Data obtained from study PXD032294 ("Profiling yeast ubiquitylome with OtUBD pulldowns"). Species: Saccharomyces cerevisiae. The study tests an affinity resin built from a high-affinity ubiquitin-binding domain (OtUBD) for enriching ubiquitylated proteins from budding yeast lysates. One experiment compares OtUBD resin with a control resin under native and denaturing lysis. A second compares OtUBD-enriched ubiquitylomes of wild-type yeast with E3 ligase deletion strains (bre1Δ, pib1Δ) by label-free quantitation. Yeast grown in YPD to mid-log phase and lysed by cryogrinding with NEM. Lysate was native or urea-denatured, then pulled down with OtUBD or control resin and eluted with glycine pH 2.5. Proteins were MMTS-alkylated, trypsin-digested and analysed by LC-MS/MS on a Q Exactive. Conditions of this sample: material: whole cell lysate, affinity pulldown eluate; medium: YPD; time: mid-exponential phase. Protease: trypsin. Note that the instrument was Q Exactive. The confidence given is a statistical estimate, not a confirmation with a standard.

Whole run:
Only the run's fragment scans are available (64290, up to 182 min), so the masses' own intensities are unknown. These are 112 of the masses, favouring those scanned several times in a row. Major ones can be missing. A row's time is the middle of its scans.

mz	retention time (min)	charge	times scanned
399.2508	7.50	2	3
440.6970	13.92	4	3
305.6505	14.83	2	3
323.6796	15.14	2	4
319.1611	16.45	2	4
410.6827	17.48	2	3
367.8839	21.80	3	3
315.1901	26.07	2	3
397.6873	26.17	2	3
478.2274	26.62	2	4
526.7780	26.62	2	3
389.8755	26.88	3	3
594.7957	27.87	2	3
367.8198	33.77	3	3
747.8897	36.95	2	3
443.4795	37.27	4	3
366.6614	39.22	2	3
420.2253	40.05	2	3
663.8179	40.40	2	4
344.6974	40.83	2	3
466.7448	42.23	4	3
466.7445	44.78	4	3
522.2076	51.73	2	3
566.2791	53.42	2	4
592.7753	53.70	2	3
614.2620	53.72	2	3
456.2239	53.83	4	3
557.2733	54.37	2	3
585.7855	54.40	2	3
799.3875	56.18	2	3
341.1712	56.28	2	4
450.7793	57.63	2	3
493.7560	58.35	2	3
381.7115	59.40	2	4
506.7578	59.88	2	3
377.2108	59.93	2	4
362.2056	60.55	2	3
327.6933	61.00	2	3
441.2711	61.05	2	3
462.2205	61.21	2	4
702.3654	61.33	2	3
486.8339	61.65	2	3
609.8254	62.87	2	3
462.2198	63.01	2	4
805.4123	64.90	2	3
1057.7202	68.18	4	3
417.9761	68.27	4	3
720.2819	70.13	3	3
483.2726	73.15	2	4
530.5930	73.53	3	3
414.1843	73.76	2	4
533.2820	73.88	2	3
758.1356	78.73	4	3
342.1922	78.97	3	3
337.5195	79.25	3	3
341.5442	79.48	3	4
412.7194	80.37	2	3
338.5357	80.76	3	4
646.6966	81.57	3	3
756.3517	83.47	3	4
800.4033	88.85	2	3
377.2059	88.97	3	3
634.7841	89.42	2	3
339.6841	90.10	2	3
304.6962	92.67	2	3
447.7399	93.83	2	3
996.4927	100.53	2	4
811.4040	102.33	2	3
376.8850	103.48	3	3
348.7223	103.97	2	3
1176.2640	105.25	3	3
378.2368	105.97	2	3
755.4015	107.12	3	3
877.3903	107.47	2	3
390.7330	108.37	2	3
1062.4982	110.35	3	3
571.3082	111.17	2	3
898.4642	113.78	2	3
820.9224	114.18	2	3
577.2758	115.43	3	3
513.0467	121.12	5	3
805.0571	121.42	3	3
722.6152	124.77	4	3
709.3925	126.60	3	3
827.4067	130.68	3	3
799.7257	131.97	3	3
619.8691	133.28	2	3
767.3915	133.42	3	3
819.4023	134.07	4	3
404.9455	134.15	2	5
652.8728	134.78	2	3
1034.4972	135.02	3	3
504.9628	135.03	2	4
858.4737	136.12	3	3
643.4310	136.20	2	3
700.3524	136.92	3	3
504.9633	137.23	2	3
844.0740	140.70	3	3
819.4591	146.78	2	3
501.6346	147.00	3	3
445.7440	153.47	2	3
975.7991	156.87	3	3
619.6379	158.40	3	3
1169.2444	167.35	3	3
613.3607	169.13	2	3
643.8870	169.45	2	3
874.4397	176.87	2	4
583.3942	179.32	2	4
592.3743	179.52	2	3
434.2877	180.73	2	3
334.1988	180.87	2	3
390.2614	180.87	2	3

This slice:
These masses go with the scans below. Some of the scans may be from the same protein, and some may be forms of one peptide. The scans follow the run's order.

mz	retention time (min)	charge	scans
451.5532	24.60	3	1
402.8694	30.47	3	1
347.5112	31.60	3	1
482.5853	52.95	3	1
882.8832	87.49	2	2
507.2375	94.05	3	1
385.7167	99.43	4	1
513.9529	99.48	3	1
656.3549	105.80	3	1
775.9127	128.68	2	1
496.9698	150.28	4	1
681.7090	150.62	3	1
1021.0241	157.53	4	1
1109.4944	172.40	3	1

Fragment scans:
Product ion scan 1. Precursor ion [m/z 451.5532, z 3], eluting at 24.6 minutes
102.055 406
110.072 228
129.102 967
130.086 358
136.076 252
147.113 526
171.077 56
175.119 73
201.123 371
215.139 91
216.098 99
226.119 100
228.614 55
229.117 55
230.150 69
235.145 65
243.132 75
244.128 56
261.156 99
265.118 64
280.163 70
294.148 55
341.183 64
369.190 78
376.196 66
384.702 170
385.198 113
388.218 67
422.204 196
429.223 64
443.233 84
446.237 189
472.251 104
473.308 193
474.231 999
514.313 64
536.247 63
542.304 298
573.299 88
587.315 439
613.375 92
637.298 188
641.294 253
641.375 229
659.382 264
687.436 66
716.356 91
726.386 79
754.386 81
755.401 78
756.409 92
Ion assignments: imm E (102.055), y1-H2O+ (129.102), y1-NH3+ (130.086), y1+ (147.113), b4-H2O++ (228.614), y2-CH4SO+ (230.150), y2+ (294.148), y3+ (422.204), a4+ (446.237), y4-CH4SO+ (472.251), b4+ (474.231), y4+ (536.247), y5-CH4SO+ (573.299), b5+ (587.315), y5+ (637.298), b6+ (716.356)
Proposed peptide: TRSELETNQM[+15.9949]K
Reliability: 0.99
Alternatives: none

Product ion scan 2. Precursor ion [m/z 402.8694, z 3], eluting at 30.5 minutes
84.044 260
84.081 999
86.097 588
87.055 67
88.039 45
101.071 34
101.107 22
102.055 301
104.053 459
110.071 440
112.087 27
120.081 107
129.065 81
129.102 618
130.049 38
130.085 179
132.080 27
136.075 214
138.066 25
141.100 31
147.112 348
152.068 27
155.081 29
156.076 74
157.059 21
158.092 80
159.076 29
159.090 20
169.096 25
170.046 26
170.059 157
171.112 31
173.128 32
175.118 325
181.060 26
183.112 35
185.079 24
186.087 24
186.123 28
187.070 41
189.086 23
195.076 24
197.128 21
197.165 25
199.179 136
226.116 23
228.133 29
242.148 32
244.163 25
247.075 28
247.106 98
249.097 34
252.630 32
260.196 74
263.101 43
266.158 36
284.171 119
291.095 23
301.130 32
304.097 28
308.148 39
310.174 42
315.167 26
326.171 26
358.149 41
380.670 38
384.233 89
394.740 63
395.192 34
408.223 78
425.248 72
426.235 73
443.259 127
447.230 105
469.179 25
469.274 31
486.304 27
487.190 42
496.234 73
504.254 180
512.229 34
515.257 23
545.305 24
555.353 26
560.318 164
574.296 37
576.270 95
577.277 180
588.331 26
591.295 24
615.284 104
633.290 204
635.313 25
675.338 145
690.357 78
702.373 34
Ion assignments: imm E-H2O (84.044), imm K-NH3 (84.081), imm L/I (86.097), imm N (87.055), a1+ (101.107), imm E (102.055), imm M (104.053), imm H (110.071), y1-H2O+ (129.102), y1-NH3+ (130.085), imm Y (136.075), y1+ (147.112), y4++ (252.630), y2-H2O+ (266.158), y2+ (284.171), y5-H2O++ (308.148), internal INS (315.167), internal GYH (358.149), b4-H2O+ (425.248), b4-NH3+ (426.235), b4+ (443.259), y3+ (447.230), internal EGYH (487.190), y4+ (504.254), b5+ (574.296), y5-H2O+ (615.284), y5+ (633.290)
Proposed peptide: KINSMEGYHK
Reliability: 0.99
Alternatives: none

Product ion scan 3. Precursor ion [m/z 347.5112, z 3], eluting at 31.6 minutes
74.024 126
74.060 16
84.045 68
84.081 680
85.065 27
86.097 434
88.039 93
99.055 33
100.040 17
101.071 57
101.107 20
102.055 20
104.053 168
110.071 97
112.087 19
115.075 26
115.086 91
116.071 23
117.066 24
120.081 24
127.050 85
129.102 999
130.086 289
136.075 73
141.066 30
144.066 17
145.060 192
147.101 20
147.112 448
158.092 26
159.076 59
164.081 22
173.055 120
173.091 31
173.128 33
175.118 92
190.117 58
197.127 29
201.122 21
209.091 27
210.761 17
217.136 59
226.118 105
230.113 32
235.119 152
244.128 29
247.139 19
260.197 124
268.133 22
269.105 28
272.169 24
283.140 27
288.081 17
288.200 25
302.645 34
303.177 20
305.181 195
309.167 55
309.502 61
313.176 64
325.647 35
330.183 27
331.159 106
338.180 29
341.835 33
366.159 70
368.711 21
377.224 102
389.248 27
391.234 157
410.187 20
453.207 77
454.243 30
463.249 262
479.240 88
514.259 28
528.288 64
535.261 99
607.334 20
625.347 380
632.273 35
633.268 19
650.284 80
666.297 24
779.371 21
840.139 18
Ion assignments: y1++ (74.060), imm K-NH3 (84.081), imm L/I (86.097), a1+ (88.039), imm K (101.107), imm M (104.053), imm H (110.071), y1-H2O+ (129.102), y1-NH3+ (130.086), a2+ (145.060), y1+ (147.112), b2+ (173.055), internal PH (235.119), internal DK (244.128), y2+ (260.197), internal HM (269.105), b3+ (288.081), y8+++ (309.167), y8+++ 13C (309.502), y5++ (313.176), b6++ (325.647), p-NH3+++ (341.835), internal PHM (366.159), y6-NH3++ (368.711), y6++ (377.224), y3+ (391.234), y8-H2O++ (454.243), y8++ (463.249), internal PHML (479.240), y4+ (528.288), y5+ (625.347), b6-H2O+ (632.273), b6-NH3+ (633.268), b6+ (650.284)
Proposed peptide: N[+0.9840]GDKPHMLK
Reliability: 0.99
Alternatives: none

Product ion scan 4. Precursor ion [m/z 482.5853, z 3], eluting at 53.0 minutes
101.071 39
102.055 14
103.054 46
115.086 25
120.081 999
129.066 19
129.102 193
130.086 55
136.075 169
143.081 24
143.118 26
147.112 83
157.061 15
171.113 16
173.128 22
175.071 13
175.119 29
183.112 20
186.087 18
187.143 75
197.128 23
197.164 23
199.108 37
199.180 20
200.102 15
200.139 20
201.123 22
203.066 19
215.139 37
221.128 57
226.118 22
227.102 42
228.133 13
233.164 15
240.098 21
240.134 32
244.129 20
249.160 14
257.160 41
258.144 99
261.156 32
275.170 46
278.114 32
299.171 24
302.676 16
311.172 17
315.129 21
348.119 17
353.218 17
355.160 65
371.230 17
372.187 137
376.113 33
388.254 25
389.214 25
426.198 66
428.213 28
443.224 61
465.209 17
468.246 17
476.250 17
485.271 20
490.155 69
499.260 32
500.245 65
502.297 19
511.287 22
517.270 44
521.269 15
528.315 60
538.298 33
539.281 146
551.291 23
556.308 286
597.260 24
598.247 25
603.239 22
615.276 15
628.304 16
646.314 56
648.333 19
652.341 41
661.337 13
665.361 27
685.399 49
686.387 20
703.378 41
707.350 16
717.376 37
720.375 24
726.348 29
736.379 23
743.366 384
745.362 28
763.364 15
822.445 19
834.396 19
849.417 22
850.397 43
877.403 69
Ion assignments: imm Q (101.071), imm E (102.055), imm F (120.081), y1-H2O+ (129.102), y1-NH3+ (130.086), y1+ (147.112), internal AN (186.087), internal PE-CO (199.108), internal NL-CO (200.139), internal PE (227.102), internal NL (228.133), b2-H2O+ (240.134), y2-NH3+ (244.129), b2+ (258.144), y2+ (261.156), internal ANL (299.171), b3-H2O+ (311.172), internal EAN (315.129), internal PEQ (355.160), y6++ (372.187), y3+ (389.214), b4-NH3+ (426.198), internal EANL (428.213), b4+ (443.224), y4-H2O+ (499.260), y4-NH3+ (500.245), y4+ (517.270), a5+ (528.315), b5-H2O+ (538.298), b5-NH3+ (539.281), b5+ (556.308), internal PEQQN (597.260), y5-H2O+ (628.304), y5+ (646.314), b6+ (703.378), y6+ (743.366)
Proposed peptide: KEANLFPEQQNK
Reliability: 0.99
Alternatives: none

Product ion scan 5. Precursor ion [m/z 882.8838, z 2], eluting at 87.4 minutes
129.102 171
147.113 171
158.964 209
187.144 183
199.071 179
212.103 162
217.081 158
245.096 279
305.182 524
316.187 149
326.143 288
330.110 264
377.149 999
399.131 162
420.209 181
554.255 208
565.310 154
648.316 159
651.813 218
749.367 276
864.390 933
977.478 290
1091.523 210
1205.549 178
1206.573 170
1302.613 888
Ion assignments: y1-H2O+ (129.102), y1+ (147.113), b2-H2O+ (199.071), internal PN (212.103), b2+ (217.081), y3+ (305.182), internal PNN (326.143), b3-H2O+ (330.110), y4+ (420.209), internal PNNLD (554.255), y6+ (648.316), y12++ (651.813), y7+ (749.367), y8+ (864.390), y9+ (977.478), y10+ (1091.523), y11+ (1205.549), y12+ (1302.613)
Proposed peptide: ESMDPNNLDTDLDSAK
Reliability: 0.99
Alternatives: none

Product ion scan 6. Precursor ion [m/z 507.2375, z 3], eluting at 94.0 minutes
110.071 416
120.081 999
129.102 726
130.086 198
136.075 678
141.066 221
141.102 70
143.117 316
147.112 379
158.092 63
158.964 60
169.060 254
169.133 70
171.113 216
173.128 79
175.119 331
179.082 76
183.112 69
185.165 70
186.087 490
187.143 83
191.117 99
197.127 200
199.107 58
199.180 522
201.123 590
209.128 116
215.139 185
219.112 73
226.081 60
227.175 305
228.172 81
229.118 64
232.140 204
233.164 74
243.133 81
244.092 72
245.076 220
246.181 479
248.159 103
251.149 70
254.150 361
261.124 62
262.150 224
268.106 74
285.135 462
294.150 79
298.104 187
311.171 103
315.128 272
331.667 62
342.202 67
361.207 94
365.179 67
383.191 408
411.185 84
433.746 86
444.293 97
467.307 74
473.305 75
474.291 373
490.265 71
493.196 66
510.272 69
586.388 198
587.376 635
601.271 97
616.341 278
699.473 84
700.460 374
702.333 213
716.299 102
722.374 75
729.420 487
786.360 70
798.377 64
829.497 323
Ion assignments: none
Proposed peptide: none found

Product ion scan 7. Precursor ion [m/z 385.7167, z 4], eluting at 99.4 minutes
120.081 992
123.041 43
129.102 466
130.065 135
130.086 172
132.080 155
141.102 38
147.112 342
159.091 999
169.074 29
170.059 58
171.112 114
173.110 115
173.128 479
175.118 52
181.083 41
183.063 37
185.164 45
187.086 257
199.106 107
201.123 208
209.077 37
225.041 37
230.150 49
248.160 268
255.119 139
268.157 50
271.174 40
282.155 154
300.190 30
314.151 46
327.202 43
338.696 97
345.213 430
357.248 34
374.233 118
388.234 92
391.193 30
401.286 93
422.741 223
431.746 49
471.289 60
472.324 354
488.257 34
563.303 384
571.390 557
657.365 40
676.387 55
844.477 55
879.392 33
Ion assignments: imm F (120.081), y1-H2O+ (129.102), y1-NH3+ (130.086), y1+ (147.112), imm W (159.091), internal PT-CO (171.112), y3++ (173.110), internal PT (199.106), y2-H2O+ (230.150), y2+ (248.160), b5++ (282.155), internal LVS (300.190), y3-H2O+ (327.202), b6++ (338.696), y3+ (345.213), b7++ (388.234), b8-H2O++ (422.741), b8++ (431.746), b5+ (563.303), b6+ (676.387), b8-H2O+ (844.477)
Proposed peptide: ATRPHLVSFWPTK
Reliability: 0.99
Alternatives: none

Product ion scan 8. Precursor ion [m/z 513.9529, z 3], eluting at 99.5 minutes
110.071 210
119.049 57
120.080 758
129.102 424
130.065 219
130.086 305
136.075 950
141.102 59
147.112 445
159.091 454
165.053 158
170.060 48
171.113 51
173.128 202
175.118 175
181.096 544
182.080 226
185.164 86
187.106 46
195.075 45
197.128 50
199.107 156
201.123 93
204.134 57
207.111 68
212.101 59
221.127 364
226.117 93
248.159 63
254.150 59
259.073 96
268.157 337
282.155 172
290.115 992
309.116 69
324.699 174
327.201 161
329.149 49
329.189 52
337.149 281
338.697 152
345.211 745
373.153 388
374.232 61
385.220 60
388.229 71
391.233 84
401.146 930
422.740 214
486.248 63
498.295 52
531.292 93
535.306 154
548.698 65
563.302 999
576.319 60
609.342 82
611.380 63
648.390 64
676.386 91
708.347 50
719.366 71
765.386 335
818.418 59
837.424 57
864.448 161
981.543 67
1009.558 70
Same neutral mass as scan 7, in a different charge state and at about the same time. The peaks in common include that scan's b5+, b5++, b6+, b6++, b7++, y1+, y2+ and y3+.
Ion assignments: imm H (110.071), imm F (120.080), y1-H2O+ (129.102), y1-NH3+ (130.086), y1+ (147.112), imm W (159.091), y2+ (248.159), b5++ (282.155), y3-H2O+ (327.201), b3+ (329.189), b6++ (338.697), y3+ (345.211), b7++ (388.229), b8-H2O++ (422.740), y4+ (531.292), a5+ (535.306), b5+ (563.302), a6+ (648.390), b6+ (676.386), y6+ (765.386), y7+ (864.448), b9+ (1009.558)
Proposed peptide: ATRPHLVSFWPTK
Reliability: 0.99
Alternatives: none

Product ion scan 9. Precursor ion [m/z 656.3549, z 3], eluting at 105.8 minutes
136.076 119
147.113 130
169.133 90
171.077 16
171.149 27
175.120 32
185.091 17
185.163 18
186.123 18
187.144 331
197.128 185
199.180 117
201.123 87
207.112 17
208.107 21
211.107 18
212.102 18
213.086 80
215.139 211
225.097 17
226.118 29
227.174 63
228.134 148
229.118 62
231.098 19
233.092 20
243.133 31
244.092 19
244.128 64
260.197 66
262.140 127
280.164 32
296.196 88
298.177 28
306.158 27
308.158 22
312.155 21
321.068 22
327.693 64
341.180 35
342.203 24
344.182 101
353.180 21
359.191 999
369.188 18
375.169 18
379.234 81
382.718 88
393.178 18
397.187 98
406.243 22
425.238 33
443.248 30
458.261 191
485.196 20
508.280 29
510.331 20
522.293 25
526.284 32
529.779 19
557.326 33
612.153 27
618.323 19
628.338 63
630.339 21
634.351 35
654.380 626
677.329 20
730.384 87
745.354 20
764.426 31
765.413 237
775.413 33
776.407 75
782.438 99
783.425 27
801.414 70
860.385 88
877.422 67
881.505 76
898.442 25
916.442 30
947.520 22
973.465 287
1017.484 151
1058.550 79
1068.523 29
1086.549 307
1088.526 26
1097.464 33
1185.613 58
Ion assignments: y1+ (147.113), internal PV-CO (169.133), internal PD-CO (185.091), internal PV (197.128), a2+ (199.180), internal LD-CO (201.123), internal PD (213.086), internal QP (226.118), b2+ (227.174), internal VQ (228.134), internal LD (229.118), internal ADG (244.092), y2-H2O+ (244.128), y2+ (262.140), internal PVV (296.196), internal VPD (312.155), y6++ (327.693), y3-H2O+ (341.180), b3+ (342.203), y3+ (359.191), internal DKM (375.169), y7-H2O++ (382.718), y4+ (458.261), y5+ (557.326), y6+ (654.380), b6+ (730.384), y7-H2O+ (764.426), y7-NH3+ (765.413), y7+ (782.438), b7+ (801.414), y8+ (881.505), b8-H2O+ (898.442), b8+ (916.442), b9+ (973.465), a10+ (1058.550), b10+ (1086.549), b11+ (1185.613)
Proposed peptide: ILDKMEADGLVQPVVPDK
Reliability: 0.99
Alternatives: none

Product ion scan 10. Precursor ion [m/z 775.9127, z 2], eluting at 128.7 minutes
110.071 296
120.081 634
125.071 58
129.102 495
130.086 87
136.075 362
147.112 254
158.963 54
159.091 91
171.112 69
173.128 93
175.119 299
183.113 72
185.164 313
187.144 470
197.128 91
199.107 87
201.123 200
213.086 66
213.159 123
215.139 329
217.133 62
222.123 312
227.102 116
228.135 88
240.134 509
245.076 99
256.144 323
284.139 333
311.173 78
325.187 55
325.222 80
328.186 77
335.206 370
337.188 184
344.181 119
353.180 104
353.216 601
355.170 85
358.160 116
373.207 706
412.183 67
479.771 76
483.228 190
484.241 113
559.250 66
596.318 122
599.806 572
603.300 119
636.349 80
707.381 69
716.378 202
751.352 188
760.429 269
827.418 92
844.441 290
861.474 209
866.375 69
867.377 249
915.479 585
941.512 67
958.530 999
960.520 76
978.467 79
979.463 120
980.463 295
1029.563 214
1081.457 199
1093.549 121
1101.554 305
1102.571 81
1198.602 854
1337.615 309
Ion assignments: y1-H2O+ (129.102), y1-NH3+ (130.086), y1+ (147.112), imm W (159.091), b2-H2O+ (222.123), b2+ (240.134), a3+ (325.222), b3-H2O+ (335.206), internal LTE (344.181), b3+ (353.216), y3+ (373.207), y4-H2O+ (484.241), internal PWAQL (596.318), y10++ (599.806), y5+ (603.300), b5+ (636.349), b6+ (707.381), y6+ (716.378), y7-NH3+ (827.418), y7+ (844.441), y8+ (915.479), y9+ (1101.554), y10+ (1198.602)
Proposed peptide: [-17.0265]-QKLPWAQLTEPEK
Reliability: 0.99
Alternatives: none
Likely co-fragmented peptide: VLDELLDYHFER (2+), giving y1+ (175.119), b2+ (213.159), b3+ (328.186), y5+ (751.352), y6+ (866.375), y7+ (979.463)

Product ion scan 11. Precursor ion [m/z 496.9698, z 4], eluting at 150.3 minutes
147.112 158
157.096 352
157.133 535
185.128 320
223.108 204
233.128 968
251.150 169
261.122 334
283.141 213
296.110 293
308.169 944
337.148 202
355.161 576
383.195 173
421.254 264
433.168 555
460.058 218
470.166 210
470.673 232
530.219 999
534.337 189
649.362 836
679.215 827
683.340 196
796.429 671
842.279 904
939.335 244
Ion assignments: y1+ (147.112), internal PY-CO (233.128), internal LH (251.150), internal PY (261.122), y2+ (296.110), b3+ (308.169), b4+ (421.254), y3+ (433.168), y7++ (470.166), y4+ (530.219), b5+ (534.337), b6+ (649.362), y5+ (679.215), b7+ (796.429), y6+ (842.279), y7+ (939.335)
Proposed peptide: GLHIIDFYSPYC[+45.9877]PHC[+45.9877]K
Reliability: 0.99
Alternatives: none

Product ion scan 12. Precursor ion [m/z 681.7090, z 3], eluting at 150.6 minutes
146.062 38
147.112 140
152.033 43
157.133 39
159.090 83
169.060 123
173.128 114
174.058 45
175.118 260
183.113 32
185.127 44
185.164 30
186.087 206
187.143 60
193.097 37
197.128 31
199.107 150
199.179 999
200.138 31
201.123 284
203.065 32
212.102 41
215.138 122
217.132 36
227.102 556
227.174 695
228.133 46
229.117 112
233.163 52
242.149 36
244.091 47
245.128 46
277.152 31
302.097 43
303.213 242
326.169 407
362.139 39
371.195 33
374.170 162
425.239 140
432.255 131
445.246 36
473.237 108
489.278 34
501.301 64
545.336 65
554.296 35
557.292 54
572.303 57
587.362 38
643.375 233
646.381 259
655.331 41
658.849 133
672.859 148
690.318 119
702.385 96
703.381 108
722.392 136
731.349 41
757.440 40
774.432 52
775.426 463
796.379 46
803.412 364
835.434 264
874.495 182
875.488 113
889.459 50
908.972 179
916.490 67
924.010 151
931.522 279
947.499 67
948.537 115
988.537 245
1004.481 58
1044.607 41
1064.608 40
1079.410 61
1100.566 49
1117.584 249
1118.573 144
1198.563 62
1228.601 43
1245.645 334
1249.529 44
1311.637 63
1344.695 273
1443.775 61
Ion assignments: y1+ (175.118), internal TL-CO (187.143), internal TL-H2O (197.128), internal PE-CO (199.107), a2+ (199.179), internal VQ-CO (200.138), internal EV-CO (201.123), internal TL (215.138), internal FP-CO (217.132), internal PE (227.102), b2+ (227.174), internal VQ (228.133), internal EV (229.117), internal EN (244.091), internal FP (245.128), y2+ (303.213), internal PEV (326.169), internal FPE (374.170), internal PEVV (425.239), y3+ (432.255), internal FPEV (473.237), y4+ (545.336), y14+++ (557.292), y5+ (646.381), y11++ (672.859), y12++ (722.392), y6+ (775.426), y14++ (835.434), y7+ (874.495), y15++ (908.972), y8+ (988.537), y9-NH3+ (1100.566), y9+ (1117.584), y10-NH3+ (1228.601), y10+ (1245.645), y11+ (1344.695), y12+ (1443.775)
Proposed peptide: LIFPEVVQENVETLEKR
Reliability: 0.99
Alternatives: none

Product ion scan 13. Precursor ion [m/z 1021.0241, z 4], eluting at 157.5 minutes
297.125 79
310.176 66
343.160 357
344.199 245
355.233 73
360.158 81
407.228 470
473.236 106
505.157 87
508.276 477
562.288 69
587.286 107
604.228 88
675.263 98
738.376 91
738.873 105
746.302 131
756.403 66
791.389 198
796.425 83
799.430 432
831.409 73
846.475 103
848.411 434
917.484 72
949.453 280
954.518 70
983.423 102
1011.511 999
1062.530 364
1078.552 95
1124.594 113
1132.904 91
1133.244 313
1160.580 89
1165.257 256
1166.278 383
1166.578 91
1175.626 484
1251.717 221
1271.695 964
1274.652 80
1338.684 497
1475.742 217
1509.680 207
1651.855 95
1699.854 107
Ion assignments: y2+ (310.176), internal VEN (343.160), b3+ (344.199), internal MVE (360.158), y3+ (407.228), b4+ (473.236), y4+ (508.276), b5+ (587.286), y13++ (738.376), y13++ 13C (738.873), y7+ (791.389), b14++ (796.425), y14++ (831.409), y8+ (848.411), y9+ (949.453), y10+ (1062.530), y29+++ (1132.904), y29+++ 13C (1133.244), y30+++ (1165.257), y11+ (1175.626), y12+ (1338.684), y13+ (1475.742)
Proposed peptide: LMVENPPPYILARPNEDNILEWHYIITGPADTPYK as its M+1 isotope
Reliability: 0.80
Alternatives: another sequence or form, probability 0.20

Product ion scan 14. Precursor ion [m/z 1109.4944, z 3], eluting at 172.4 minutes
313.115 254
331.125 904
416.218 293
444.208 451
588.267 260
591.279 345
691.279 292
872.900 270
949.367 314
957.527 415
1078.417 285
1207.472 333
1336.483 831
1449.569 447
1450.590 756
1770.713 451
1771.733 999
Ion assignments: b3-H2O+ (313.115), b3+ (331.125), b4+ (444.208), b5+ (591.279), y5+ (691.279), y7+ (949.367), y8+ (1078.417), y9+ (1207.472), y10+ (1336.483), y11+ (1449.569), y14+ (1770.713)
Proposed peptide: DTNIFIDDPFLYVGTYLEEEEEEEEER as its M+3 isotope
Reliability: 0.90
Alternatives: none

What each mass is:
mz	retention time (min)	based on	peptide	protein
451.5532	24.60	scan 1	TRSELETNQM[+15.9949]K	ARB1
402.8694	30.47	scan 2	KINSMEGYHK	YNL058C (or a close relative)
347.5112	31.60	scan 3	N[+0.9840]GDKPHMLK	RPL6A
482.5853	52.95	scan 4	KEANLFPEQQNK	RPL6A
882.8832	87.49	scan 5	ESMDPNNLDTDLDSAK	EPS1
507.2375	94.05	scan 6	unknown	-
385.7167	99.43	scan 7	ATRPHLVSFWPTK	EPS1
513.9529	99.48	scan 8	ATRPHLVSFWPTK	EPS1
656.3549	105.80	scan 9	ILDKMEADGLVQPVVPDK	ARB1
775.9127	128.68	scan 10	[-17.0265]-QKLPWAQLTEPEK	COX5A
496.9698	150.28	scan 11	GLHIIDFYSPYC[+45.9877]PHC[+45.9877]K	EPS1
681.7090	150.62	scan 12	LIFPEVVQENVETLEKR	UBC6
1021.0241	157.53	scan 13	LMVENPPPYILARPNEDNILEWHYIITGPADTPYK as its M+1 isotope (uncertain)	UBC6, if the peptide is right
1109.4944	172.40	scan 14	DTNIFIDDPFLYVGTYLEEEEEEEEER as its M+3 isotope	YNL058C

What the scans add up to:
- Scans 1 and 9: 2 peptides of ABC transporter ATP-binding protein ARB1 (ARB1, P40024). These scans cover residues 314-324 and 359-376 of its 610 residues.
- Scans 2 and 14: 2 peptides of Vacuolar membrane protein YNL058C (YNL058C, P53947). These scans cover residues 218-244 and 263-272 of its 316 residues. 1 of the peptides could also come from a close relative.
- Scans 3 and 4: 2 peptides of Large ribosomal subunit protein eL6A (RPL6A, Q02326). These scans cover residues 117-128 and 167-175 of its 176 residues.
- Scans 5, 7, 8 and 11: 3 peptides of ER-retained PMA1-suppressing protein 1 (EPS1, P40557). These scans cover residues 49-64, 140-155 and 174-186 of its 701 residues.